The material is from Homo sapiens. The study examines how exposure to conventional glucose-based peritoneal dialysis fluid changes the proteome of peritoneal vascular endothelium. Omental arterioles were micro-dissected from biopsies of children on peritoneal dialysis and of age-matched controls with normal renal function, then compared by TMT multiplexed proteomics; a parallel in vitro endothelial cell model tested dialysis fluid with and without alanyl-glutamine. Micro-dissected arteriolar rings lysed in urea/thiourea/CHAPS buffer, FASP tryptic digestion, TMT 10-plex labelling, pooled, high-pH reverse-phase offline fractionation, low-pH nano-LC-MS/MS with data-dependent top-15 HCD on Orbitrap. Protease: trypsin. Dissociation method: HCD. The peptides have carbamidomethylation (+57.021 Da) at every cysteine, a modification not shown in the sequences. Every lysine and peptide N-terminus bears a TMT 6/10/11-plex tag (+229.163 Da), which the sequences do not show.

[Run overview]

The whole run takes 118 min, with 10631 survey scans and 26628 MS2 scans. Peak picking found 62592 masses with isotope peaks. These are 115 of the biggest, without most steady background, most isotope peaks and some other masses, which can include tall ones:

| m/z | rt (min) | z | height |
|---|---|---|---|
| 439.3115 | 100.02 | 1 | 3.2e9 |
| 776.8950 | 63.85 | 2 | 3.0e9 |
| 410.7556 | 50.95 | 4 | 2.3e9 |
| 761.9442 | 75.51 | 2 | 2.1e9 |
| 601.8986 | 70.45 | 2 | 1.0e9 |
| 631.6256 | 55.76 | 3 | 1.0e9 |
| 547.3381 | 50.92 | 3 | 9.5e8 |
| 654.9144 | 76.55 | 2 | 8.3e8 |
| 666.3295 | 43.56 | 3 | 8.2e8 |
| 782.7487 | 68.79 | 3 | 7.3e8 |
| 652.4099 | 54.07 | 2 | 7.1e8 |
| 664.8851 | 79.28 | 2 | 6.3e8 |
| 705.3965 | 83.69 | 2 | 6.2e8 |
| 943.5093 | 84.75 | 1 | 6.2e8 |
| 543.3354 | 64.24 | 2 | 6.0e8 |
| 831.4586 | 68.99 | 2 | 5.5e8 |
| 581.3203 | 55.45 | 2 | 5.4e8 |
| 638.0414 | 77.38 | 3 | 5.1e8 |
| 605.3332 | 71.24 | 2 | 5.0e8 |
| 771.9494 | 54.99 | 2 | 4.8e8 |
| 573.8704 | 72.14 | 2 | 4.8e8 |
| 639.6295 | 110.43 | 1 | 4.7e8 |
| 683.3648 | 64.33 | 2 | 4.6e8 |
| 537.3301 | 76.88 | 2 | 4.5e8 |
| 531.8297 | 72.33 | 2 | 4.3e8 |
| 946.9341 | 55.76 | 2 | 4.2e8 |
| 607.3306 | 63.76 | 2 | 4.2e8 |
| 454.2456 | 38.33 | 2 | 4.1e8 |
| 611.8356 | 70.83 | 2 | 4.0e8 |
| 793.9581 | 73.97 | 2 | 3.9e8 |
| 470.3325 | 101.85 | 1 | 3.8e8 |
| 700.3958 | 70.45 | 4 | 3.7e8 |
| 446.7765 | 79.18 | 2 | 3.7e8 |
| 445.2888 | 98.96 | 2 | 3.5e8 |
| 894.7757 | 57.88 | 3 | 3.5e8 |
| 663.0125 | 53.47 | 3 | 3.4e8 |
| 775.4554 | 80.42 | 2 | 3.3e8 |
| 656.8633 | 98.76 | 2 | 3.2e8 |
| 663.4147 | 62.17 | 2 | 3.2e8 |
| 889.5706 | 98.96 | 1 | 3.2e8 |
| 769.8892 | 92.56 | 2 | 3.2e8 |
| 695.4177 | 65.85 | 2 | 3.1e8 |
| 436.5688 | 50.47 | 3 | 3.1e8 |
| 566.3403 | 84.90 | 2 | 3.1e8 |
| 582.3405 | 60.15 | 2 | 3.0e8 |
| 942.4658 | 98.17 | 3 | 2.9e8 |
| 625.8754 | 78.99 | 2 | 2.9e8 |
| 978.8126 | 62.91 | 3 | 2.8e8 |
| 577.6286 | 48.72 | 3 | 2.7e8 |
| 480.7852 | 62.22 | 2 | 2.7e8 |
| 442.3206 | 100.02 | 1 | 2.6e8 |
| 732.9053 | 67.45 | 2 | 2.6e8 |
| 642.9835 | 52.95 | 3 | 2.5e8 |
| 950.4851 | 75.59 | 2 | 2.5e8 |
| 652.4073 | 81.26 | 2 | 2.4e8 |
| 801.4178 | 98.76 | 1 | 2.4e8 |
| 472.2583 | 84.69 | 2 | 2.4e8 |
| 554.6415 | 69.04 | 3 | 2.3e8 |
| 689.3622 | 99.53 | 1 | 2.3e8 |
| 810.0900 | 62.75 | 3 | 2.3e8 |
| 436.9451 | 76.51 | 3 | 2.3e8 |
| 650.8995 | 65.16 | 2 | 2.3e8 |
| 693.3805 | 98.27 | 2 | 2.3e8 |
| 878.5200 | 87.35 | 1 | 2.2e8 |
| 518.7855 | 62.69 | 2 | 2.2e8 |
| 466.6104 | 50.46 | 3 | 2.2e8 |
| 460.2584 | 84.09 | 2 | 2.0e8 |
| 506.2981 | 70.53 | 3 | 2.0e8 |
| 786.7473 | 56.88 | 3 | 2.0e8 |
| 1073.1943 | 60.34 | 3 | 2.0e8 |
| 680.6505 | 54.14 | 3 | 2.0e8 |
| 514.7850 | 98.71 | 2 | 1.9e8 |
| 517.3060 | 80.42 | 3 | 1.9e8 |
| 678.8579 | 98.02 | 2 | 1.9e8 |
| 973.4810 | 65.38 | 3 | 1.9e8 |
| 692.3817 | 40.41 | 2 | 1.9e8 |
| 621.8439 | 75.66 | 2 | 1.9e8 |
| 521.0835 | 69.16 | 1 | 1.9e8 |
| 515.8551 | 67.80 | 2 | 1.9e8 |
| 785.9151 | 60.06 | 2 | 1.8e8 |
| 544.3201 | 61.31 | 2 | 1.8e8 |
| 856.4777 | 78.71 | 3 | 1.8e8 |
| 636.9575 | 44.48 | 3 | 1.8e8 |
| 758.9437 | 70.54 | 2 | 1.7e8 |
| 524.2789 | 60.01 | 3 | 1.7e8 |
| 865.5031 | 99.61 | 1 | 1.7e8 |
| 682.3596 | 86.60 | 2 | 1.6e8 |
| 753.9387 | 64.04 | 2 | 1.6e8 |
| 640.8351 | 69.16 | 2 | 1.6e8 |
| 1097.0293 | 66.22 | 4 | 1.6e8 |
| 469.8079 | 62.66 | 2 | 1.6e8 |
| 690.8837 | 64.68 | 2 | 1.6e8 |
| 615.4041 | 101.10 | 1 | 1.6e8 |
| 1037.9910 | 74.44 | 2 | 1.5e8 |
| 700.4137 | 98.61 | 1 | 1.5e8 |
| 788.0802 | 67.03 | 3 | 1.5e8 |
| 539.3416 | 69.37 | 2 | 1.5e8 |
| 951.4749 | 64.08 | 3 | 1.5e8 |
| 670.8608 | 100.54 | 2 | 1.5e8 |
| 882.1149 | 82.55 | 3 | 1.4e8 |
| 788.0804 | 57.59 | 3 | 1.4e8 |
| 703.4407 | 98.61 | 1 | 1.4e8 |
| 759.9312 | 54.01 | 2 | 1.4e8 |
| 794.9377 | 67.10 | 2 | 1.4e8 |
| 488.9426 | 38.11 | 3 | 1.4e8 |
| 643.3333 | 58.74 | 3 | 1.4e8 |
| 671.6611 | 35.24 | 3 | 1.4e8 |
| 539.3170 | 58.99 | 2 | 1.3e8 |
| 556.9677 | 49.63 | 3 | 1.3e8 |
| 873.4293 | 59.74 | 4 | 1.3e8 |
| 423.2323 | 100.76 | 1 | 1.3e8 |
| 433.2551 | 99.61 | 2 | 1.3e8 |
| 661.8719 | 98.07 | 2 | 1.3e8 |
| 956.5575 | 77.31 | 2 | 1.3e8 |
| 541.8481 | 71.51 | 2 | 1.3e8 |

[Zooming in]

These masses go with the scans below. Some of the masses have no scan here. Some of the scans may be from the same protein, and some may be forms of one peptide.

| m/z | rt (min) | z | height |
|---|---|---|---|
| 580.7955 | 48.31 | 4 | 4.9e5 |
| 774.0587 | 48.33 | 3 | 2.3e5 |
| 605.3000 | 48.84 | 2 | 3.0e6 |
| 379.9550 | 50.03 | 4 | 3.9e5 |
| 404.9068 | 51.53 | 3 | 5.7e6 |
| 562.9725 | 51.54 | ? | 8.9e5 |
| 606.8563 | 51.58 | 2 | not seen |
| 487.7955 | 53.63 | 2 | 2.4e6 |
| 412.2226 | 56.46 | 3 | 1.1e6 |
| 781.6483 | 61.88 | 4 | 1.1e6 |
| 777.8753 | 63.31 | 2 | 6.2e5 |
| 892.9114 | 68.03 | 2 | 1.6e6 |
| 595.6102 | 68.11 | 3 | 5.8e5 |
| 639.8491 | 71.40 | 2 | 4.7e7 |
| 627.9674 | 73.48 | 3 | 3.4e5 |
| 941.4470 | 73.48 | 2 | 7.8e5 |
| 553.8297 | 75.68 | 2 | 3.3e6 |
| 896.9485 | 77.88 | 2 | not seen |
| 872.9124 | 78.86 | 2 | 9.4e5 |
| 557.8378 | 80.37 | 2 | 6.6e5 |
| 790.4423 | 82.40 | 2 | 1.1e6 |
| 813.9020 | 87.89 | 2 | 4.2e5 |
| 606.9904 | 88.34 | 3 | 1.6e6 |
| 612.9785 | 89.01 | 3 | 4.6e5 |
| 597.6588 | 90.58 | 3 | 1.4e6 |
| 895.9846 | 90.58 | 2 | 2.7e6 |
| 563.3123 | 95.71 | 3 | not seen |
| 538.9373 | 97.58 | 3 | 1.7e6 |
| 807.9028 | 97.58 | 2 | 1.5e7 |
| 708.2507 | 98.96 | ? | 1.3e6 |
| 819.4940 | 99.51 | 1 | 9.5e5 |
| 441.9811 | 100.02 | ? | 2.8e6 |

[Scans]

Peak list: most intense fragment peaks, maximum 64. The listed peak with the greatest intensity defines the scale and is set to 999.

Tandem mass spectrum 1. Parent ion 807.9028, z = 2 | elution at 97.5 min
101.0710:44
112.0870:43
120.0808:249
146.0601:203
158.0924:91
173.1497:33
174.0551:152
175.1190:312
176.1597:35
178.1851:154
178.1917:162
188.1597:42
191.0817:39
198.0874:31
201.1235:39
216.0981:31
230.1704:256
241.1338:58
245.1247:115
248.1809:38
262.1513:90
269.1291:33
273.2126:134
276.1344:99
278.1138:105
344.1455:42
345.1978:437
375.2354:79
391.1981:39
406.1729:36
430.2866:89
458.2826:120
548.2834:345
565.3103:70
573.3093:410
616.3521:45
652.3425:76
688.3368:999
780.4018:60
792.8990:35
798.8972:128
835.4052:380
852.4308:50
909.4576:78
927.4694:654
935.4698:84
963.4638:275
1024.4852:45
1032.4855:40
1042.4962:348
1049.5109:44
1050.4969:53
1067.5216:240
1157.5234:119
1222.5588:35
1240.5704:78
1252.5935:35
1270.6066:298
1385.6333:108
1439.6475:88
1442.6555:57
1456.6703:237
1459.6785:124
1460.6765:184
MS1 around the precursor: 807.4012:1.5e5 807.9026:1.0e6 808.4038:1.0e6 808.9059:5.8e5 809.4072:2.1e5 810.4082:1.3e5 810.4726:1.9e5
Best candidate: DLDDFQSW[+3.9949]LSR, 90%
Source protein: Spectrin beta chain, non-erythrocytic 1 (SPTBN1, Q01082)
Peak labels:
101.0710 → immonium Q
112.0870 → immonium R-NH3
120.0808 → immonium F
158.0924 → y1-NH3
175.1190 → y1
198.0874 → QS-H2O internal
201.1235 → LS internal
216.0981 → QS internal
230.1704 → intact tag
245.1247 → y2-NH3
262.1513 → y2
276.1344 → FQ internal
278.1138 → SW[+3.9949] internal
344.1455 → LDD internal
345.1978 → b1
375.2354 → y3
391.1981 → SW[+3.9949]L internal
406.1729 → QSW[+3.9949] internal
430.2866 → a2
458.2826 → b2
548.2834 → y4-NH3
565.3103 → y4
573.3093 → b3
652.3425 → y5
688.3368 → b4
780.4018 → y6
798.8972 → precursor-H2O²⁺
835.4052 → b5
909.4576 → y7-H2O
927.4694 → y7
935.4698 → a6
963.4638 → b6
1024.4852 → y8-H2O
1032.4855 → b7-H2O
1042.4962 → y8
1050.4969 → b7
1157.5234 → y9
1222.5588 → b8-H2O
1240.5704 → b8
1252.5935 → y10-H2O
1270.6066 → y10

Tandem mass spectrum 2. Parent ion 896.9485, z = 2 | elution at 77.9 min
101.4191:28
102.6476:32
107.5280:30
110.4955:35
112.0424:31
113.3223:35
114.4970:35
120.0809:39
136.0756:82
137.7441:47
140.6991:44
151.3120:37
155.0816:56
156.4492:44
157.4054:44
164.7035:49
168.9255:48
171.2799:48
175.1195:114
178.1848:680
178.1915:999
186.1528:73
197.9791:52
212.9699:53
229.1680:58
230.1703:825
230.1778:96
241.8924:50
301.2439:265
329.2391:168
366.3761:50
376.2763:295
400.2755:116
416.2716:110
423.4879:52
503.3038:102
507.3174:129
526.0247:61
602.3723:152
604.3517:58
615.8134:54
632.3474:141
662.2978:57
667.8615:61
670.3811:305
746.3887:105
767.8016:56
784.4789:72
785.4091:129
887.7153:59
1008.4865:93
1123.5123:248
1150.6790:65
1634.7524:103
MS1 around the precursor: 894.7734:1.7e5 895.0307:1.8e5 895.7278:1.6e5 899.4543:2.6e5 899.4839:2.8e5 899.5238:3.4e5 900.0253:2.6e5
Best candidate: VSSENFDDYMK, 99%
Source protein: Fatty acid-binding protein, adipocyte (FABP4, P15090) (or a close relative)
Peak labels:
120.0809 → immonium F
136.0756 → immonium Y
230.1703 → intact tag
301.2439 → a1
329.2391 → b1
376.2763 → y1
416.2716 → b2
503.3038 → b3
507.3174 → y2
604.3517 → a4
632.3474 → b4
670.3811 → y3
746.3887 → b5
785.4091 → y4
1008.4865 → b7
1123.5123 → b8

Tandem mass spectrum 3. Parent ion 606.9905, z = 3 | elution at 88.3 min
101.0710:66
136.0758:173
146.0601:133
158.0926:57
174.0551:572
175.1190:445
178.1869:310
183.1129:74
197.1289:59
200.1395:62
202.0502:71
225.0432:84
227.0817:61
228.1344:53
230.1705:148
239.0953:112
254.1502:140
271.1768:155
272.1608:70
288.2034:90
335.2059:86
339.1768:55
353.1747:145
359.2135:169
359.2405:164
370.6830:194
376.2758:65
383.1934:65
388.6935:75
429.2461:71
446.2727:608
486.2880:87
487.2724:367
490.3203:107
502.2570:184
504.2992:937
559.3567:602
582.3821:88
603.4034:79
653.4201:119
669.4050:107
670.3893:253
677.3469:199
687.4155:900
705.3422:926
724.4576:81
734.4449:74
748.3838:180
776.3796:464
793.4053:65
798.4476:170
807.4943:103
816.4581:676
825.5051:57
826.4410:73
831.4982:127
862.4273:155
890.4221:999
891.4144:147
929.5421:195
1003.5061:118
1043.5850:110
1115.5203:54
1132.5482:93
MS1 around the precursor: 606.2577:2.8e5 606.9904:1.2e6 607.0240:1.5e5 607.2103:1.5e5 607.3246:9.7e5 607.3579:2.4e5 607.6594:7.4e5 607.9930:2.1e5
Best candidate: EQW[+31.9898]ANLEQLSAIR, 90%
Source protein: Spectrin beta chain, non-erythrocytic 1 (SPTBN1, Q01082)
Peak labels:
101.0710 → immonium Q
158.0926 → y1-NH3
175.1190 → y1
200.1395 → NL-CO internal
228.1344 → NL internal
230.1705 → intact tag
254.1502 → LSA-H2O internal
271.1768 → y2-NH3
272.1608 → LSA internal
288.2034 → y2
335.2059 → y6-H2O²⁺
359.2135 → b1
359.2405 → y3
429.2461 → y4-NH3
446.2727 → y4
487.2724 → b2
559.3567 → y5
669.4050 → y6-H2O
670.3893 → y6-NH3
677.3469 → a3
687.4155 → y6
705.3422 → b3
748.3838 → a4
776.3796 → b4
798.4476 → y7-H2O
816.4581 → y7
862.4273 → a5
890.4221 → b5
929.5421 → y8
1003.5061 → b6
1043.5850 → y9
1115.5203 → b7-NH3
1132.5482 → b7

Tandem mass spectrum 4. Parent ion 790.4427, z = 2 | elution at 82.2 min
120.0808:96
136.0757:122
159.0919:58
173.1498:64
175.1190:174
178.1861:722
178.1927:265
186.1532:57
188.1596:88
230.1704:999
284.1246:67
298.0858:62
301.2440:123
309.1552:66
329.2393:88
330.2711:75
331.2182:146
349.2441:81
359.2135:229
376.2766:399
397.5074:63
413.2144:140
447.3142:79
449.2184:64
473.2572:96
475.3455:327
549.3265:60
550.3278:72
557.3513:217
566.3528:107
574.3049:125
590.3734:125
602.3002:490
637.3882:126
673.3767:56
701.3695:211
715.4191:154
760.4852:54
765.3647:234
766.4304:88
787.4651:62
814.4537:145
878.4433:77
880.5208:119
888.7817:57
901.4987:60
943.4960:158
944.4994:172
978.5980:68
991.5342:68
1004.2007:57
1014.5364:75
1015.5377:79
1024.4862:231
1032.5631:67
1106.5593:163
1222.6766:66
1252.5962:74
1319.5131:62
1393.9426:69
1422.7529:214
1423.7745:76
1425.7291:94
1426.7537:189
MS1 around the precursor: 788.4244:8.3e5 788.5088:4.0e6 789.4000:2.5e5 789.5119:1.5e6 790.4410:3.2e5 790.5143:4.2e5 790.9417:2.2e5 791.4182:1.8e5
Best candidate: ENEVLEAW[+3.9949]K, 90%
Source protein: Spectrin beta chain, non-erythrocytic 1 (SPTBN1, Q01082)
Peak labels:
159.0919 → immonium W
230.1704 → intact tag
331.2182 → a1
359.2135 → b1
376.2766 → y1
473.2572 → b2
549.3265 → y2-NH3
566.3528 → y2
574.3049 → a3
602.3002 → b3
637.3882 → y3
673.3767 → a4
701.3695 → b4
766.4304 → y4
814.4537 → b5
943.4960 → b6
944.4994 → b6 M+1
1014.5364 → b7
1015.5377 → b7 M+1

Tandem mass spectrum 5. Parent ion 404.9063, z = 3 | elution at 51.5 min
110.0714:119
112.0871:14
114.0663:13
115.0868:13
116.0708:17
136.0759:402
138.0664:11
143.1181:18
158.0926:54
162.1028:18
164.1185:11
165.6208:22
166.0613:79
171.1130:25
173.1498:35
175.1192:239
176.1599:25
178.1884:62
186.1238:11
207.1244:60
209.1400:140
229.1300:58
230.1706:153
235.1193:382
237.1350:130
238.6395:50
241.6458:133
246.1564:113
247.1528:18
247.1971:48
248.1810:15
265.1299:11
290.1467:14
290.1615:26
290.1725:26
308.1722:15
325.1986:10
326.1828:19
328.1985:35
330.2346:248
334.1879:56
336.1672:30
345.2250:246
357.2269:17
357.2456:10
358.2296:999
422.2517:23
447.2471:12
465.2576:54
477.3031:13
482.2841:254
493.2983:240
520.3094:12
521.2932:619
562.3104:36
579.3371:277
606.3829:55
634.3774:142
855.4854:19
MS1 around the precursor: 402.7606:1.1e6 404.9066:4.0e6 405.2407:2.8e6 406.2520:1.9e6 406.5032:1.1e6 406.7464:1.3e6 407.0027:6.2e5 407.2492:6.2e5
Best candidate: QYLPHVAR, 99%
Source protein: Surfeit locus protein 4 (SURF4, O15260)
Peak labels:
110.0714 → immonium H
112.0871 → immonium R-NH3
136.0759 → immonium Y
143.1181 → VA-CO internal
158.0926 → y1-NH3
171.1130 → VA internal
175.1192 → y1
207.1244 → PH-CO internal
209.1400 → HV-CO internal
229.1300 → y2-NH3
230.1706 → intact tag
235.1193 → PH internal
237.1350 → HV internal
241.6458 → y4²⁺
246.1564 → y2
290.1725 → y5²⁺
308.1722 → HVA internal
328.1985 → y3-NH3
330.2346 → a1
334.1879 → PHV internal
345.2250 → y3
358.2296 → b1
465.2576 → y4-NH3
482.2841 → y4
493.2983 → a2
521.2932 → b2
562.3104 → y5-NH3
579.3371 → y5
606.3829 → a3
634.3774 → b3
855.4854 → y7

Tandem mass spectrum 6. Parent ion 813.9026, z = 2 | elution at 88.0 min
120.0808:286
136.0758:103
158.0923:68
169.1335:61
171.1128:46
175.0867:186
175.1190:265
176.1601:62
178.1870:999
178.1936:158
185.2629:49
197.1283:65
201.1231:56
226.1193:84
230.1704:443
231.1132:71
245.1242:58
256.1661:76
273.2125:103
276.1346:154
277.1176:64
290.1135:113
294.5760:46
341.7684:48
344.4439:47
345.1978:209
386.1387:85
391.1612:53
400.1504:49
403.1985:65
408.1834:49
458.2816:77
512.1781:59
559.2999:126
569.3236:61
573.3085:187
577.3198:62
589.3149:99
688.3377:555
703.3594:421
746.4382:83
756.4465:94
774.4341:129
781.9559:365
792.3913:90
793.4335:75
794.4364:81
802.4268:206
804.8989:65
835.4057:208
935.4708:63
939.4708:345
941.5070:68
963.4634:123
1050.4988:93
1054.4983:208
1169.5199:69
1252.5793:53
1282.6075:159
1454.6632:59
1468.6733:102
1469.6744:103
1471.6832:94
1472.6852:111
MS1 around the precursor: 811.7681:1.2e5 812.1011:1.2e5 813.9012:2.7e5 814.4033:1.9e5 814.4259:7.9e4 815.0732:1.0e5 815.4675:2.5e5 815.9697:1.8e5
Against scan 1, this peptide measures about 12.00 Da heavier. Shared peaks include scan 1's b1, b2, b3, b4, b5, b6, b7 and y1. Shifted by that mass: scan 1's b8 to 1252.5793, y7 to 939.4708, y8 to 1054.4983, y9 to 1169.5199, y10 to 1282.6075.
Best candidate: DLDDFQSW[+15.9949]LSR, 90%
Source protein: Spectrin beta chain, non-erythrocytic 1 (SPTBN1, Q01082)
Peak labels:
120.0808 → immonium F
158.0923 → y1-NH3
175.1190 → y1
230.1704 → intact tag
245.1242 → y2-NH3
345.1978 → b1
391.1612 → DFQ internal
403.1985 → SW[+15.9949]L internal
458.2816 → b2
559.2999 → y4-H2O
573.3085 → b3
688.3377 → b4
804.8989 → precursor-H2O²⁺
835.4057 → b5
935.4708 → a6
939.4708 → y7
963.4634 → b6
1050.4988 → b7
1054.4983 → y8
1169.5199 → y9
1252.5793 → b8
1282.6075 → y10

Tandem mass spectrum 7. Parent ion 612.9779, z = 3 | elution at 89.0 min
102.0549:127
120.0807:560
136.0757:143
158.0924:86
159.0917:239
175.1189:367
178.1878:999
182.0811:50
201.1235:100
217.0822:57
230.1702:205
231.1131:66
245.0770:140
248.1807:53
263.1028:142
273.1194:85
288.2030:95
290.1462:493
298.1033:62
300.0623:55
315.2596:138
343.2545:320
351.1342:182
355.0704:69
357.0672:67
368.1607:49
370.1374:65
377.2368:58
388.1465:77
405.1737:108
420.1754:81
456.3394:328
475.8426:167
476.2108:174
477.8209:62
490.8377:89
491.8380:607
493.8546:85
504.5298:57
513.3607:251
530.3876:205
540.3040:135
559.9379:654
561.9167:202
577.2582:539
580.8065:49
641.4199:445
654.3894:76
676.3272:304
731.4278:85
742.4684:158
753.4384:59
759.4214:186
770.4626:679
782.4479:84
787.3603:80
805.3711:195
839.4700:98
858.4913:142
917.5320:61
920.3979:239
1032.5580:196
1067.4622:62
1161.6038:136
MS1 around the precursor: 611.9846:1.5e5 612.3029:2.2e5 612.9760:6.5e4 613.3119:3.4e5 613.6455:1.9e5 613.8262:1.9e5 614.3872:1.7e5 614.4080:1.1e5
Best candidate: ILGQEFDEVTADDR, 99%
Source protein: Fatty acid-binding protein, adipocyte (FABP4, P15090)
Peak labels:
102.0549 → immonium E
120.0807 → immonium F
158.0924 → y1-NH3
175.1189 → y1
201.1235 → VT internal
217.0822 → DE-CO internal
230.1702 → intact tag
245.0770 → DE internal
263.1028 → FD internal
273.1194 → y2-NH3
290.1462 → y2
315.2596 → a1
343.2545 → b1
388.1465 → y3-NH3
405.1737 → y3
456.3394 → b2
476.2108 → y4
513.3607 → b3
577.2582 → y5
641.4199 → b4
676.3272 → y6
742.4684 → a5
753.4384 → b5-NH3
770.4626 → b5
787.3603 → y7-H2O
805.3711 → y7
917.5320 → b6
920.3979 → y8
1032.5580 → b7
1067.4622 → y9
1161.6038 → b8

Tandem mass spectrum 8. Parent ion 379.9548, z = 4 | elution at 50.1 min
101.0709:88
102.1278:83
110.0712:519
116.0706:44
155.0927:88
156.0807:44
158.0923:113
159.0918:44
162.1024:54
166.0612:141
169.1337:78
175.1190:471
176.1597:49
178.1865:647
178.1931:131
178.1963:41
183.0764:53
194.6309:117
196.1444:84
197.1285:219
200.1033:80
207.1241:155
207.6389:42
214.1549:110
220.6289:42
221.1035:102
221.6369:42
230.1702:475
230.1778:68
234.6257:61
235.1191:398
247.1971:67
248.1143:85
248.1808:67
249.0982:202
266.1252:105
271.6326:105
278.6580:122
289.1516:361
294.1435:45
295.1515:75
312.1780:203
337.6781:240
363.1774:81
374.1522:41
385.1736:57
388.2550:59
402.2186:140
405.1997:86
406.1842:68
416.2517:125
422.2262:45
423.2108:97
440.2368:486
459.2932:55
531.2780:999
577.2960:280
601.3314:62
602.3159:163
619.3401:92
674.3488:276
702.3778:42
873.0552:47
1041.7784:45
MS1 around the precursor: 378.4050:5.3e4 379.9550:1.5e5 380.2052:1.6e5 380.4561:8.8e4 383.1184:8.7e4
Best candidate: WDAQIPHQHR, 99%
Source protein: Hepatocyte growth factor-like protein (MST1, P26927)
Peak labels:
101.0709 → immonium Q
110.0712 → immonium H
158.0923 → y1-NH3
159.0918 → immonium W
175.1190 → y1
200.1033 → AQ internal
207.1241 → PH-CO internal
230.1702 → intact tag
235.1191 → PH internal
266.1252 → HQ internal
289.1516 → y4²⁺
295.1515 → y2-NH3
312.1780 → y2
337.6781 → y5²⁺
363.1774 → PHQ internal
388.2550 → a1
416.2517 → b1
422.2262 → y3-H2O
423.2108 → y3-NH3
440.2368 → y3
531.2780 → b2
577.2960 → y4
602.3159 → b3
674.3488 → y5

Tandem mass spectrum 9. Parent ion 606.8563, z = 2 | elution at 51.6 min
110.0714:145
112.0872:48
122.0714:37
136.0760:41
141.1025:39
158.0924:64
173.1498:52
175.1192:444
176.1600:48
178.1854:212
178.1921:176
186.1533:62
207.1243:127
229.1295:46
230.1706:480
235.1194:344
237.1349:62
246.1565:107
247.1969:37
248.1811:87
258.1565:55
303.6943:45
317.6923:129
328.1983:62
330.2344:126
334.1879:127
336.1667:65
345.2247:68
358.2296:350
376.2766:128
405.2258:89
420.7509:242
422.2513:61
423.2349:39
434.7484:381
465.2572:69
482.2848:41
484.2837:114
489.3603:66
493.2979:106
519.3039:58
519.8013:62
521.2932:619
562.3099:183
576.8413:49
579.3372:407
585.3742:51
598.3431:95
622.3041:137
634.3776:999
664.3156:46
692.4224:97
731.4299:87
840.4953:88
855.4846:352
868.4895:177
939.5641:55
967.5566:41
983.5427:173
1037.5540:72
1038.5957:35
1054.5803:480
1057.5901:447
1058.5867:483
Same neutral mass as scan 5, at another charge and at about the same time. Shared peaks include that scan's b2, b3, y1, y2, y3, y4, y5 and y7.
Best candidate: QYLPHVAR, 99%
Source protein: Surfeit locus protein 4 (SURF4, O15260)
Peak labels:
110.0714 → immonium H
112.0872 → immonium R-NH3
136.0760 → immonium Y
158.0924 → y1-NH3
175.1192 → y1
207.1243 → PH-CO internal
229.1295 → y2-NH3
230.1706 → intact tag
235.1194 → PH internal
237.1349 → HV internal
246.1565 → y2
328.1983 → y3-NH3
330.2344 → a1
334.1879 → PHV internal
345.2247 → y3
358.2296 → b1
405.2258 → PHVA internal
434.7484 → b5²⁺
465.2572 → y4-NH3
482.2848 → y4
484.2837 → b6²⁺
493.2979 → a2
519.8013 → b7²⁺
521.2932 → b2
562.3099 → y5-NH3
579.3372 → y5
598.3431 → precursor-NH3²⁺
634.3776 → b3
692.4224 → y6
731.4299 → b4
840.4953 → a5
855.4846 → y7
868.4895 → b5
939.5641 → a6
967.5566 → b6
1038.5957 → b7

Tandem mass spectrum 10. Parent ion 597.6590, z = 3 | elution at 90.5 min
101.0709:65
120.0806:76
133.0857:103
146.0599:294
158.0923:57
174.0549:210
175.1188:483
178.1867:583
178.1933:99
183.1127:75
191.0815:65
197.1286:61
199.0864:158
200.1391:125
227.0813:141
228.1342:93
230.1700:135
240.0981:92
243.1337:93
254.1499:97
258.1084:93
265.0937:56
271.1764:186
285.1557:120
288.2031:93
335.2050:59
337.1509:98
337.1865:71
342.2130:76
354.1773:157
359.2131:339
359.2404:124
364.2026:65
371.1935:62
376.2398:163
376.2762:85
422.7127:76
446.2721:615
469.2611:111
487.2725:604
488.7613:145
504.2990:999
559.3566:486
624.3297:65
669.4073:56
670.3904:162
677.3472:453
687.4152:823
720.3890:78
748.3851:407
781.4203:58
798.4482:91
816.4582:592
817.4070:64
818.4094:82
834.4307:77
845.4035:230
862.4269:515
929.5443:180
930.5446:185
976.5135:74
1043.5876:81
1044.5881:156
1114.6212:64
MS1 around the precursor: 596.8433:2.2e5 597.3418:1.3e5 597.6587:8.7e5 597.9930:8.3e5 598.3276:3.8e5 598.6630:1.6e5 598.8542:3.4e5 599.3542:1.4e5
Compared with scan 3, the neutral mass is about 27.99 Da lighter. Recurring here: scan 3's y2, y3, y4, y5, y6, y7, y8 and y9. Shifted by that mass: scan 3's b3 to 677.3472, b4 to 748.3851, b5 to 862.4269.
Best candidate: EQW[+3.9949]ANLEQLSAIR, 90%
Source protein: Spectrin beta chain, non-erythrocytic 1 (SPTBN1, Q01082)
Peak labels:
101.0709 → immonium Q
158.0923 → y1-NH3
175.1188 → y1
200.1391 → NL-CO internal
228.1342 → NL internal
230.1700 → intact tag
240.0981 → EQ-H2O internal
243.1337 → LE internal
258.1084 → EQ internal
271.1764 → y2-NH3
288.2031 → y2
335.2050 → y6-H2O²⁺
342.2130 → y3-NH3
359.2131 → b1
359.2404 → y3
371.1935 → LEQ internal
446.2721 → y4
469.2611 → b2-H2O
487.2725 → b2
559.3566 → y5
669.4073 → y6-H2O
670.3904 → y6-NH3
677.3472 → b3
687.4152 → y6
720.3890 → a4
748.3851 → b4
798.4482 → y7-H2O
816.4582 → y7
834.4307 → a5
845.4035 → b5-NH3
862.4269 → b5
929.5443 → y8
930.5446 → y8 M+1
1043.5876 → y9
1114.6212 → y10

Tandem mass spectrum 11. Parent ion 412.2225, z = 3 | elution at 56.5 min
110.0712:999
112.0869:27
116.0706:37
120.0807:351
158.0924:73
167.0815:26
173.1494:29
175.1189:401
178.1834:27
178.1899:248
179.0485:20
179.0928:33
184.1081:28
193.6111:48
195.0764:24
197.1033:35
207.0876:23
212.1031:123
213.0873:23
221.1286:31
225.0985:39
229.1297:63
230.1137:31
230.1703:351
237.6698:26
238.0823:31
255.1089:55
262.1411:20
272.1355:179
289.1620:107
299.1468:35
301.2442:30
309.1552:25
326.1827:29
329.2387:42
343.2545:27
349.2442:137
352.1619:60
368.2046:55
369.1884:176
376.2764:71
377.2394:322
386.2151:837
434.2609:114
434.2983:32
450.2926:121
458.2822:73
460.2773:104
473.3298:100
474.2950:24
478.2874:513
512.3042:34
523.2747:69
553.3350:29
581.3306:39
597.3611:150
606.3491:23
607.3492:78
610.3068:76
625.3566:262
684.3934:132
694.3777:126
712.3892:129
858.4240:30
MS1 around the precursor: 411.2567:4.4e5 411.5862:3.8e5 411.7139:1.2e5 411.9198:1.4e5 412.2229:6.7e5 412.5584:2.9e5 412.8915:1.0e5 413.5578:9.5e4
Best candidate: FTFSHPNR, 99%
Source protein: Protein arginine N-methyltransferase 5 (PRMT5, O14744)
Peak labels:
110.0712 → immonium H
112.0869 → immonium R-NH3
120.0807 → immonium F
158.0924 → y1-NH3
175.1189 → y1
184.1081 → PN-CO internal
193.6111 → y3²⁺
197.1033 → SH-CO internal
207.0876 → SH-H2O internal
212.1031 → PN internal
225.0985 → SH internal
230.1703 → intact tag
262.1411 → y4²⁺
272.1355 → y2-NH3
289.1620 → y2
349.2442 → a1
368.2046 → y3-H2O
369.1884 → y3-NH3
377.2394 → b1
386.2151 → y3
450.2926 → a2
460.2773 → b2-H2O
478.2874 → b2
523.2747 → y4
597.3611 → a3
607.3492 → b3-H2O
610.3068 → y5
625.3566 → b3
684.3934 → a4
694.3777 → b4-H2O
712.3892 → b4
858.4240 → y7

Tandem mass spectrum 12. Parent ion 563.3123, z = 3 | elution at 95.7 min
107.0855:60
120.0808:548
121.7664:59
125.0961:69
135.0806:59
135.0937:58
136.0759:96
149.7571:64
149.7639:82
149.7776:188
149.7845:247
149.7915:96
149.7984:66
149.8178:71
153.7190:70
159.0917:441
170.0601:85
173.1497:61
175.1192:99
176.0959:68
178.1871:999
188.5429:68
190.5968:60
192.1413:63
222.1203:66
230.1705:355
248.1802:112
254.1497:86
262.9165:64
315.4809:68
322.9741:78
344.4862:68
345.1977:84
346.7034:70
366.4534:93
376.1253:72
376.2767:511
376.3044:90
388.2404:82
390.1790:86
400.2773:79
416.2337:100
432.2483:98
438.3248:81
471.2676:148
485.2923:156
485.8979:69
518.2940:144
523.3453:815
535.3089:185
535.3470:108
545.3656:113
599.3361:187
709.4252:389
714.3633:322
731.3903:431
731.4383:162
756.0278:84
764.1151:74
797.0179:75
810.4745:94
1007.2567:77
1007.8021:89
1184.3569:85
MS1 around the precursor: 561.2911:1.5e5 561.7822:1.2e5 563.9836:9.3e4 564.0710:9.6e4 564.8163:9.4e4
Best candidate: unknown

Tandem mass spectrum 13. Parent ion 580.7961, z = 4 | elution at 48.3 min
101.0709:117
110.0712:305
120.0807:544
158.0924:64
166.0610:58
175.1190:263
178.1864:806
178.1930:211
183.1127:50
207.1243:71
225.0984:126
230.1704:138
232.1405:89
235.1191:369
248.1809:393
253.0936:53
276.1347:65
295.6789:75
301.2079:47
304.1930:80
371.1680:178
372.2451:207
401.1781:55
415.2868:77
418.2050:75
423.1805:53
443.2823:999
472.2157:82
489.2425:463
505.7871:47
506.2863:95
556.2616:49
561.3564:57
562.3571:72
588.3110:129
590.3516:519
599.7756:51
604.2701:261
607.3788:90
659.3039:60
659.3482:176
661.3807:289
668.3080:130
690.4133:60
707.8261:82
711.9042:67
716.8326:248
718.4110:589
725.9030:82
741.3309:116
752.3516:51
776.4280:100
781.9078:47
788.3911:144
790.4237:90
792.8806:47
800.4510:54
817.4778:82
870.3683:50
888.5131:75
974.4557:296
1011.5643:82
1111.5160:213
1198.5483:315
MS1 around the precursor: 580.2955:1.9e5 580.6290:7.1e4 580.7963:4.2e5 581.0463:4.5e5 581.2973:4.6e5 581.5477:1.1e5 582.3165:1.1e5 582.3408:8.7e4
Best candidate: AAAFQVAPHSHGEEAVAQDR, 99%
Source protein: Transforming acidic coiled-coil-containing protein 2 (TACC2, O95359)
Peak labels:
101.0709 → immonium Q
110.0712 → immonium H
120.0807 → immonium F
158.0924 → y1-NH3
175.1190 → y1
207.1243 → PH-CO internal
225.0984 → HS internal
230.1704 → intact tag
235.1191 → PH internal
276.1347 → FQ internal
301.2079 → b1
372.2451 → b2
401.1781 → y3-NH3
415.2868 → a3
418.2050 → y3
443.2823 → b3
472.2157 → y4-NH3
489.2425 → y4
556.2616 → y10²⁺
562.3571 → a4
588.3110 → y5
590.3516 → b4
599.7756 → y11²⁺
659.3039 → y12-H2O²⁺
659.3482 → y6
668.3080 → y12²⁺
690.4133 → a5
707.8261 → y13-H2O²⁺
716.8326 → y13²⁺
718.4110 → b5
752.3516 → y14²⁺
788.3911 → y7
792.8806 → y15-H2O²⁺
800.4510 → b6-NH3
817.4778 → b6
888.5131 → b7
974.4557 → y9
1111.5160 → y10
1198.5483 → y11

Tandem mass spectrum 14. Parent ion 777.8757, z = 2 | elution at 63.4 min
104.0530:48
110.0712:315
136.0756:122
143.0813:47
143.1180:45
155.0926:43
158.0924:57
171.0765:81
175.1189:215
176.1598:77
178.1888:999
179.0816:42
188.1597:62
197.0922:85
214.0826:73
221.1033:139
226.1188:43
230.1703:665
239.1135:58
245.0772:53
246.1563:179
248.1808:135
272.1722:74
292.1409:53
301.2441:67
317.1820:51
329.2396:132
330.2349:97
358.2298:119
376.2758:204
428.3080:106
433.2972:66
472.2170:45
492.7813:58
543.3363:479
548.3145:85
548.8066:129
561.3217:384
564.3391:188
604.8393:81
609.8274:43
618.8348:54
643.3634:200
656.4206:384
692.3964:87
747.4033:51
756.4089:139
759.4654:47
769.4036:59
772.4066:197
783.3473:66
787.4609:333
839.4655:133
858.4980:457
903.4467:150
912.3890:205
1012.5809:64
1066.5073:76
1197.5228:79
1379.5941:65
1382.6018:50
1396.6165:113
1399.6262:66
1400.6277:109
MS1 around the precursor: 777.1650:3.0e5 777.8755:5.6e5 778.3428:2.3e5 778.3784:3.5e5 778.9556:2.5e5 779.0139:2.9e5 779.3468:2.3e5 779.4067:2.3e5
Best candidate: QGLDEMYNEAR, 99%
Source protein: RUN and FYVE domain-containing protein 2 (RUFY2, Q8WXA3)
Peak labels:
104.0530 → immonium M
136.0756 → immonium Y
158.0924 → y1-NH3
175.1189 → y1
230.1703 → intact tag
246.1563 → y2
330.2349 → a1
358.2298 → b1
472.2170 → y4-NH3
643.3634 → b4
772.4066 → b5
783.3473 → y6
903.4467 → b6
912.3890 → y7
1066.5073 → b7
1197.5228 → y10

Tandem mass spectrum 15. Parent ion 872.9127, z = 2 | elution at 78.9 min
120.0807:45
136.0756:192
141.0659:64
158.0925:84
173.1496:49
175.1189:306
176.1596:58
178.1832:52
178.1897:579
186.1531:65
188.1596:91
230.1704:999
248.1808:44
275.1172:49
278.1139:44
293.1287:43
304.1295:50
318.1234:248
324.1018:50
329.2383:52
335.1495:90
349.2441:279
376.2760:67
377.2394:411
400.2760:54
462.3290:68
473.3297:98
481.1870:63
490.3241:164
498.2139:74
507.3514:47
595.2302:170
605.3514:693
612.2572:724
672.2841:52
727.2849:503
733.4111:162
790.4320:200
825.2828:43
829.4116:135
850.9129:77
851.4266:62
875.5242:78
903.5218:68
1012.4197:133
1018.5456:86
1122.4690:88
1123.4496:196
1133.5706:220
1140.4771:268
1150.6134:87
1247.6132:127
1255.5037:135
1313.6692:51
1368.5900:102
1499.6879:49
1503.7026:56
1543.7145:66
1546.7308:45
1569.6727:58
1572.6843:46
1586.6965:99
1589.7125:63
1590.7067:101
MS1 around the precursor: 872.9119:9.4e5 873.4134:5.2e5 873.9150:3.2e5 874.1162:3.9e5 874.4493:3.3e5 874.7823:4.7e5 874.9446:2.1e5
Best candidate: FLDQGLDDNYCR, 99%
Source protein: Hepatocyte growth factor-like protein (MST1, P26927) (or a close relative)
Peak labels:
120.0807 → immonium F
136.0756 → immonium Y
158.0925 → y1-NH3
175.1189 → y1
230.1704 → intact tag
278.1139 → NY internal
318.1234 → y2-NH3
324.1018 → YC internal
335.1495 → y2
349.2441 → a1
377.2394 → b1
462.3290 → a2
481.1870 → y3-NH3
490.3241 → b2
498.2139 → y3
595.2302 → y4-NH3
605.3514 → b3
612.2572 → y4
727.2849 → y5
733.4111 → b4
790.4320 → b5
825.2828 → y6-NH3
875.5242 → a6
903.5218 → b6
1012.4197 → y8
1018.5456 → b7
1122.4690 → y9-H2O
1123.4496 → y9-NH3
1133.5706 → b8
1140.4771 → y9
1247.6132 → b9
1255.5037 → y10
1368.5900 → y11

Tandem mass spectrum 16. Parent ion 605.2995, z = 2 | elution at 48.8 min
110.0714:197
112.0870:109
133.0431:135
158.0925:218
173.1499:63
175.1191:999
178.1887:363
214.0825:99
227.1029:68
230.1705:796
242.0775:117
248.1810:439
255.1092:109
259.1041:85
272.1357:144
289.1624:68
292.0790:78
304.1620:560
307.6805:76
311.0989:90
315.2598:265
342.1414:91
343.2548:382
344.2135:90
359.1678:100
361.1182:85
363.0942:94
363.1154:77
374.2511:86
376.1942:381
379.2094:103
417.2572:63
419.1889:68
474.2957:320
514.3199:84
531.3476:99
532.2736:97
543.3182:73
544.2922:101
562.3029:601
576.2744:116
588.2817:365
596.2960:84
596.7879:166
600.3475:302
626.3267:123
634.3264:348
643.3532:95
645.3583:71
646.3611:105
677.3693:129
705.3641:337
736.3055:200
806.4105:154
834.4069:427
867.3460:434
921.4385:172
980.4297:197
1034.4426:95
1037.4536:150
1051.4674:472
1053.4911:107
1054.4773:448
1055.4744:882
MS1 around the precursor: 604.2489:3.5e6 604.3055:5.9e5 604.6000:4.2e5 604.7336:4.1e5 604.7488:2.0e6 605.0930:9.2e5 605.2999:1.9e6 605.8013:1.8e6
Best candidate: LMCAESNR, 99%
Source protein: Complement factor D (CFD, P00746)
Peak labels:
112.0870 → immonium R-NH3
133.0431 → immonium C(cam)
158.0925 → y1-NH3
175.1191 → y1
230.1705 → intact tag
272.1357 → y2-NH3
289.1624 → y2
315.2598 → a1
343.2548 → b1
359.1678 → y3-NH3
361.1182 → CAE internal
363.1154 → MCA internal
376.1942 → y3
474.2957 → b2
576.2744 → y5
596.2960 → precursor-H2O²⁺
596.7879 → precursor-NH3²⁺
634.3264 → b3
677.3693 → a4
705.3641 → b4
736.3055 → y6
806.4105 → a5
834.4069 → b5
867.3460 → y7
921.4385 → b6

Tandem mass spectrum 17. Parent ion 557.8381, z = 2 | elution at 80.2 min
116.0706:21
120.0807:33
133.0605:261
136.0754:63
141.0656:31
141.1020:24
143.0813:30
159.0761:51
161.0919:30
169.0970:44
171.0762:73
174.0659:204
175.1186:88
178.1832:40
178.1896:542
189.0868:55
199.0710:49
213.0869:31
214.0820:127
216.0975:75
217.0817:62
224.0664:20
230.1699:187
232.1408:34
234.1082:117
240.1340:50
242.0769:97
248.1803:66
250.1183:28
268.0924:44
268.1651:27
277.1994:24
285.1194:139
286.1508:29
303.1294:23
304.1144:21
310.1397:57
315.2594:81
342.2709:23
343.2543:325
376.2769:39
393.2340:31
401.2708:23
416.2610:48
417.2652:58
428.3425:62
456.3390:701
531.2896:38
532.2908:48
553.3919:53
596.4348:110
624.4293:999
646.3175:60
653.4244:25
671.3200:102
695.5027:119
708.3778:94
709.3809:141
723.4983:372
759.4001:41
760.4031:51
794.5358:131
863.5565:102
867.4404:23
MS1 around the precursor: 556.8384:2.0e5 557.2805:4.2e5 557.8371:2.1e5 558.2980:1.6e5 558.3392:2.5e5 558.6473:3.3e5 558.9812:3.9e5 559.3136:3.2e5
Best candidate: IIPAVASTN, 99%
Source protein: NEDD8-activating enzyme E1 catalytic subunit (UBA3, Q8TBC4)
Peak labels:
133.0605 → y1
141.0656 → AS-H2O internal
141.1020 → PA-CO internal
159.0761 → AS internal
161.0919 → ST-CO internal
169.0970 → PA internal
171.0762 → ST-H2O internal
189.0868 → ST internal
216.0975 → y2-H2O
217.0817 → y2-NH3
230.1699 → intact tag
234.1082 → y2
268.1651 → PAV internal
303.1294 → y3-H2O
304.1144 → y3-NH3
315.2594 → a1
343.2543 → b1
428.3425 → a2
456.3390 → b2
553.3919 → b3
596.4348 → a4
624.4293 → b4
695.5027 → a5
723.4983 → b5
794.5358 → b6
863.5565 → b7-H2O

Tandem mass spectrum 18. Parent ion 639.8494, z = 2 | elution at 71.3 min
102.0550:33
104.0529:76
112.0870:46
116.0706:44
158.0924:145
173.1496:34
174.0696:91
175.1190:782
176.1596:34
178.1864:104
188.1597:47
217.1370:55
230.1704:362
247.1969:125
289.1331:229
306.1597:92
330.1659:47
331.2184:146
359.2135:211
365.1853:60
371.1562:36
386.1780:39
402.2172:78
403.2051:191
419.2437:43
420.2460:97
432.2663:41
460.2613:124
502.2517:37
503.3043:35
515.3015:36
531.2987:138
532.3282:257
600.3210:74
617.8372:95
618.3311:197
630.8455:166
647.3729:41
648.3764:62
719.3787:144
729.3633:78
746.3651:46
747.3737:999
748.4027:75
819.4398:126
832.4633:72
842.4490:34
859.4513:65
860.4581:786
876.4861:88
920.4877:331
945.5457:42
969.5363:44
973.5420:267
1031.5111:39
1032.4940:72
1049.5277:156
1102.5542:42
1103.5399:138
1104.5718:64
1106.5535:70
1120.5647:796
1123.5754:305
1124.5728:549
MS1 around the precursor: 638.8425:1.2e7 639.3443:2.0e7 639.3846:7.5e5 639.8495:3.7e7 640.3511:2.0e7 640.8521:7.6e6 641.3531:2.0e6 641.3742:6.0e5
Best candidate: ETASELLMR, 99%
Source protein: Spectrin beta chain, non-erythrocytic 1 (SPTBN1, Q01082)
Peak labels:
102.0550 → immonium E
104.0529 → immonium M
112.0870 → immonium R-NH3
158.0924 → y1-NH3
175.1190 → y1
230.1704 → intact tag
289.1331 → y2-NH3
306.1597 → y2
330.1659 → SEL internal
331.2184 → a1
359.2135 → b1
402.2172 → y3-NH3
419.2437 → y3
432.2663 → a2
460.2613 → b2
503.3043 → a3
515.3015 → y4-NH3
531.2987 → b3
532.3282 → y4
600.3210 → b4-H2O
618.3311 → b4
630.8455 → precursor-H2O²⁺
719.3787 → a5
729.3633 → b5-H2O
747.3737 → b5
748.4027 → y6
819.4398 → y7
832.4633 → a6
842.4490 → b6-H2O
860.4581 → b6
920.4877 → y8
945.5457 → a7
973.5420 → b7

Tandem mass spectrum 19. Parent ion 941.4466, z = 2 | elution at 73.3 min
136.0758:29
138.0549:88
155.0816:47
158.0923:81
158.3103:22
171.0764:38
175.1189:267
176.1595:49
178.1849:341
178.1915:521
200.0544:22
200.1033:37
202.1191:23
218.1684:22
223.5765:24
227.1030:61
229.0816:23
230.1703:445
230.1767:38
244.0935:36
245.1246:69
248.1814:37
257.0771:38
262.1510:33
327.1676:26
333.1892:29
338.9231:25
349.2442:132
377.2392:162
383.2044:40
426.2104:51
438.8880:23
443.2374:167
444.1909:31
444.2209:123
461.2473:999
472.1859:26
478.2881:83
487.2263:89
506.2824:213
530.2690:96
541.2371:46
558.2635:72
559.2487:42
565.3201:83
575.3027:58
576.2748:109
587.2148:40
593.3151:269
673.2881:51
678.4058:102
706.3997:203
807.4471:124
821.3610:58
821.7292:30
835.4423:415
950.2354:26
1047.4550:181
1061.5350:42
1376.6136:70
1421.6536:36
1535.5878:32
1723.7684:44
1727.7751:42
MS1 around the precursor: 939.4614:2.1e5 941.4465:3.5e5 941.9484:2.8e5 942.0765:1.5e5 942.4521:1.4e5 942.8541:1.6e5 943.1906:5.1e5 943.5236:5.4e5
Best candidate: FESLEPEMNN[+0.9840]QASR, 99%
Source protein: Spectrin beta chain, non-erythrocytic 1 (SPTBN1, Q01082)
Peak labels:
158.0923 → y1-NH3
175.1189 → y1
200.1033 → QA internal
227.1030 → EP internal
230.1703 → intact tag
244.0935 → N[+0.9840]Q internal
245.1246 → y2-NH3
262.1510 → y2
333.1892 → y3
349.2442 → a1
377.2392 → b1
443.2374 → y4-H2O
444.2209 → y4-NH3
461.2473 → y4
472.1859 → PEMN internal
478.2881 → a2
506.2824 → b2
558.2635 → y5-H2O
559.2487 → y5-NH3
565.3201 → a3
575.3027 → b3-H2O
576.2748 → y5
587.2148 → PEMNN[+0.9840] internal
593.3151 → b3
673.2881 → y6-NH3
678.4058 → a4
706.3997 → b4
807.4471 → a5
821.3610 → y7
835.4423 → b5
1047.4550 → y9
1061.5350 → b7
1376.6136 → y12
1421.6536 → b10

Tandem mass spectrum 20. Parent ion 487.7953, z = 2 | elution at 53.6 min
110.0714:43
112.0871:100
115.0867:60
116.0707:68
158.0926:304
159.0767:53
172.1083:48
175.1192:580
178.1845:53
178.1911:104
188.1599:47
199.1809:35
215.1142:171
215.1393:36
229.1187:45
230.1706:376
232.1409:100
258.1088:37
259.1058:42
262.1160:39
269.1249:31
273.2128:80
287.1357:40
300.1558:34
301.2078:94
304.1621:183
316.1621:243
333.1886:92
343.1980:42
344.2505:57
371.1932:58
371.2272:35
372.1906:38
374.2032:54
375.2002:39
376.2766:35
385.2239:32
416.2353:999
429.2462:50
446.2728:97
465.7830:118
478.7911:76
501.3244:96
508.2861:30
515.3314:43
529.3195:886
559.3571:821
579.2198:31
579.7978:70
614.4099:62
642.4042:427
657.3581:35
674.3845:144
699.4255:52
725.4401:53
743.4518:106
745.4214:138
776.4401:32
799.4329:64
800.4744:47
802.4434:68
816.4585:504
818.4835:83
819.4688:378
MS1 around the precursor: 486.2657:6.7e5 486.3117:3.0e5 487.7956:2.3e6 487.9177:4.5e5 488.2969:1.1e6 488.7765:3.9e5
Best candidate: ADIITGR, 99%
Source protein: Band 4.1-like protein 1 (EPB41L1, Q9H4G0)
Peak labels:
112.0871 → immonium R-NH3
158.0926 → y1-NH3
159.0767 → TG internal
175.1192 → y1
215.1142 → y2-NH3
215.1393 → IT internal
229.1187 → DI internal
230.1706 → intact tag
232.1409 → y2
273.2128 → a1
301.2078 → b1
316.1621 → y3-NH3
333.1886 → y3
416.2353 → b2
429.2462 → y4-NH3
446.2728 → y4
478.7911 → precursor-H2O²⁺
501.3244 → a3
529.3195 → b3
559.3571 → y5
614.4099 → a4
642.4042 → b4
657.3581 → y6-NH3
674.3845 → y6
725.4401 → b5-H2O
743.4518 → b5
800.4744 → b6

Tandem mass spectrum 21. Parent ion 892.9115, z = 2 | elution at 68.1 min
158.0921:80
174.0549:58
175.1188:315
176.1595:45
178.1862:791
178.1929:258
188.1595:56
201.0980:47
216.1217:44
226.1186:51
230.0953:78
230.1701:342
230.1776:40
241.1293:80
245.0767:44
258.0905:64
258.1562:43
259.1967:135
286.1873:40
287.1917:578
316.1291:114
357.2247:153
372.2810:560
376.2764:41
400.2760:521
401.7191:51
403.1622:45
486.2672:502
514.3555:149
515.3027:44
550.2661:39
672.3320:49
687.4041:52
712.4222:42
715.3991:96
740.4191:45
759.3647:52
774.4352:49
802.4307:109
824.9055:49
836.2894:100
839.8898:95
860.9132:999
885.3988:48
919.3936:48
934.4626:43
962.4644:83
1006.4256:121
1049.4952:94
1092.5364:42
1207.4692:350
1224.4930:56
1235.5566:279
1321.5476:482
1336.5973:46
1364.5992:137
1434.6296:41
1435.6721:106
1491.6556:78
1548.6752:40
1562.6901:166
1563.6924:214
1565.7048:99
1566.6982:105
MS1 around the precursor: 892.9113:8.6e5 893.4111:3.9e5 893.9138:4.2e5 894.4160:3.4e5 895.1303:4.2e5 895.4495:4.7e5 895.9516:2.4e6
Best candidate: GLPW[+31.9898]SCSADEVM[+15.9949]R, 90%
Source protein: Heterogeneous nuclear ribonucleoprotein H2 (HNRNPH2, P55795)
Peak labels:
158.0921 → y1-NH3
175.1188 → y1
230.1701 → intact tag
258.1562 → y2-CH4SO
259.1967 → a1
287.1917 → b1
357.2247 → y3-CH4SO
372.2810 → a2
400.2760 → b2
403.1622 → PW[+31.9898]S internal
486.2672 → y4-CH4SO
550.2661 → y4
672.3320 → y6-CH4SO
687.4041 → a4
715.3991 → b4
759.3647 → y7-CH4SO
774.4352 → a5
802.4307 → b5
860.9132 → precursor-CH4SO²⁺
919.3936 → y8-CH4SO
934.4626 → a6
962.4644 → b6
1006.4256 → y9-CH4SO
1049.4952 → b7
1224.4930 → y10-CH4SO
1235.5566 → b9
1321.5476 → y11-CH4SO
1336.5973 → a10
1364.5992 → b10
1434.6296 → y12-CH4SO

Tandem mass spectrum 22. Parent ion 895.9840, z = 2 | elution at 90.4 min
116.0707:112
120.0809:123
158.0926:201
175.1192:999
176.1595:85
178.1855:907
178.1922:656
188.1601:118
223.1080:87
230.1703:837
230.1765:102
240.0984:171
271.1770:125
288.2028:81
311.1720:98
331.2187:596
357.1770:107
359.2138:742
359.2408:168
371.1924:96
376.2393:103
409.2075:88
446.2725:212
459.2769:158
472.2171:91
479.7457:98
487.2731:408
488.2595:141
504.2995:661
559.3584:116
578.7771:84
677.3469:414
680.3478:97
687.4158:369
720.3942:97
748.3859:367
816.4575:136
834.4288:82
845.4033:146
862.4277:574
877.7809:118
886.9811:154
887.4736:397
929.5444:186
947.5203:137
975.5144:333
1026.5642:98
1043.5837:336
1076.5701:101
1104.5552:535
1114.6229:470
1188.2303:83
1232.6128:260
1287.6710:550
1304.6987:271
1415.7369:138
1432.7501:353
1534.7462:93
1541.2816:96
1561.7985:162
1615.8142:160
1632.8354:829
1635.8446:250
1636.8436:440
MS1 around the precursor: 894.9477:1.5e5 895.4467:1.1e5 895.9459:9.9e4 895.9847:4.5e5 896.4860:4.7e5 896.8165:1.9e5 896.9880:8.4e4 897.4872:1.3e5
Best candidate: no reliable match

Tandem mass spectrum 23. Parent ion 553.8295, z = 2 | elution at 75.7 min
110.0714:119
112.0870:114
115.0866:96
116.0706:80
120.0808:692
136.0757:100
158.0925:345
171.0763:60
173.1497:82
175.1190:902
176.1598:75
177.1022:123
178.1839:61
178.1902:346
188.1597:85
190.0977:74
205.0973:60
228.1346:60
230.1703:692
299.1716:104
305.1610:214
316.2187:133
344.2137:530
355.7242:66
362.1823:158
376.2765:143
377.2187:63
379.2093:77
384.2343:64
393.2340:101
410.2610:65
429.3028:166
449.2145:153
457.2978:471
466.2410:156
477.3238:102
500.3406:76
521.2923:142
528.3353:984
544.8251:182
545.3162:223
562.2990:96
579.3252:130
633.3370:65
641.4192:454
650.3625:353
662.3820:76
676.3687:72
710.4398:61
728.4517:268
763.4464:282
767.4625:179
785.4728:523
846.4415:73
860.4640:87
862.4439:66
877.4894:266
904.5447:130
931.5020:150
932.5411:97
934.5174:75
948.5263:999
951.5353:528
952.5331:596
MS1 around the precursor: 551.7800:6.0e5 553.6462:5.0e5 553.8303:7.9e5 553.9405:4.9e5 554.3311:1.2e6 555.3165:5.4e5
Best candidate: NLALSGFR, 99%
Source protein: NEDD8-activating enzyme E1 catalytic subunit (UBA3, Q8TBC4)
Peak labels:
112.0870 → immonium R-NH3
120.0808 → immonium F
158.0925 → y1-NH3
175.1190 → y1
177.1022 → GF-CO internal
205.0973 → GF internal
230.1703 → intact tag
305.1610 → y2-NH3
316.2187 → a1
344.2137 → b1
362.1823 → y3-NH3
379.2093 → y3
429.3028 → a2
449.2145 → y4-NH3
457.2978 → b2
466.2410 → y4
500.3406 → a3
528.3353 → b3
544.8251 → precursor-H2O²⁺
545.3162 → precursor-NH3²⁺
562.2990 → y5-NH3
579.3252 → y5
633.3370 → y6-NH3
641.4192 → b4
650.3625 → y6
710.4398 → b5-H2O
728.4517 → b5
763.4464 → y7
767.4625 → b6-H2O
785.4728 → b6
904.5447 → a7
932.5411 → b7

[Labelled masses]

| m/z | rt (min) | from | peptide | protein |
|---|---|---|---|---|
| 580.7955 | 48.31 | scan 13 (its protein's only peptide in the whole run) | AAAFQVAPHSHGEEAVAQDR | TACC2 (rests on one peptide) |
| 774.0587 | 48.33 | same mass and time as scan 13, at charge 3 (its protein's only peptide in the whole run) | AAAFQVAPHSHGEEAVAQDR | TACC2 (rests on one peptide) |
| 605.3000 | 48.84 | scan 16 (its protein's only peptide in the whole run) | LMCAESNR | CFD (rests on one peptide) |
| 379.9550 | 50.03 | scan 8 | WDAQIPHQHR | MST1 |
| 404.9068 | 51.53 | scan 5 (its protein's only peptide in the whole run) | QYLPHVAR | SURF4 (rests on one peptide) |
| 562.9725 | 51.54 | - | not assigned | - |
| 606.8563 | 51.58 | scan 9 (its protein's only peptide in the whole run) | QYLPHVAR | SURF4 (rests on one peptide) |
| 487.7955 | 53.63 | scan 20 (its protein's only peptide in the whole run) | ADIITGR | EPB41L1 (rests on one peptide) |
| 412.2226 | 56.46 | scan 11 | FTFSHPNR | PRMT5 |
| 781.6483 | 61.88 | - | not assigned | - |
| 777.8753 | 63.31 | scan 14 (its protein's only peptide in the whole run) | QGLDEMYNEAR | RUFY2 (rests on one peptide) |
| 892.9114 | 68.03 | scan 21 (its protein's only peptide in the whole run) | GLPW[+31.9898]SCSADEVM[+15.9949]R | HNRNPH2 (rests on one peptide) |
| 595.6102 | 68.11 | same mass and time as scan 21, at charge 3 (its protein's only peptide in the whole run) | GLPW[+31.9898]SCSADEVM[+15.9949]R | HNRNPH2 (rests on one peptide) |
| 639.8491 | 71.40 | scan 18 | ETASELLMR | SPTBN1 |
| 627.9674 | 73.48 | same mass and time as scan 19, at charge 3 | FESLEPEMNN[+0.9840]QASR | SPTBN1 |
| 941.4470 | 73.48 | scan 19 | FESLEPEMNN[+0.9840]QASR | SPTBN1 |
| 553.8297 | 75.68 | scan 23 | NLALSGFR | UBA3 |
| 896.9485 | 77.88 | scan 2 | VSSENFDDYMK | FABP4 (or a close relative) |
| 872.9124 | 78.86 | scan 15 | FLDQGLDDNYCR | MST1 (or a close relative) |
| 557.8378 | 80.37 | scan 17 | IIPAVASTN | UBA3 |
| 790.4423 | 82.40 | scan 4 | ENEVLEAW[+3.9949]K | SPTBN1 |
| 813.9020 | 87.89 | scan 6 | DLDDFQSW[+15.9949]LSR | SPTBN1 |
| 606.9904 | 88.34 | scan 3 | EQW[+31.9898]ANLEQLSAIR | SPTBN1 |
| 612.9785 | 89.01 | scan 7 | ILGQEFDEVTADDR | FABP4 |
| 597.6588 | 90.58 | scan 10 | EQW[+3.9949]ANLEQLSAIR | SPTBN1 |
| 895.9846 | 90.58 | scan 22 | not assigned | - |
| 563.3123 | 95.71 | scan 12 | not assigned | - |
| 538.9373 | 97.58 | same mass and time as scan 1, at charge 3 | DLDDFQSW[+3.9949]LSR | SPTBN1 |
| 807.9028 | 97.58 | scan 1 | DLDDFQSW[+3.9949]LSR | SPTBN1 |
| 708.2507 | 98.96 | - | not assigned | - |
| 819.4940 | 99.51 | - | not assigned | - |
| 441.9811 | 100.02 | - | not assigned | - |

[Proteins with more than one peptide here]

- Scans 1, 3, 4, 6, 10, 18 and 19: 5 peptides of Spectrin beta chain, non-erythrocytic 1 (SPTBN1, Q01082). These scans cover residues 724-736, 891-904, 1070-1080, 1262-1270 and 1886-1894 of its 2364 residues.
- Scans 2 and 7: 2 peptides of Fatty acid-binding protein, adipocyte (FABP4, P15090). These scans cover residues 12-22 and 66-79 of its 132 residues. 1 of the peptides could also come from a close relative.
- Scans 8 and 15: 2 peptides of Hepatocyte growth factor-like protein (MST1, P26927). These scans cover residues 230-241 and 307-316 of its 711 residues. 1 of the peptides could also come from a close relative.
- Scans 17 and 23: 2 peptides of NEDD8-activating enzyme E1 catalytic subunit (UBA3, Q8TBC4). These scans cover residues 87-94 and 309-317 of its 463 residues.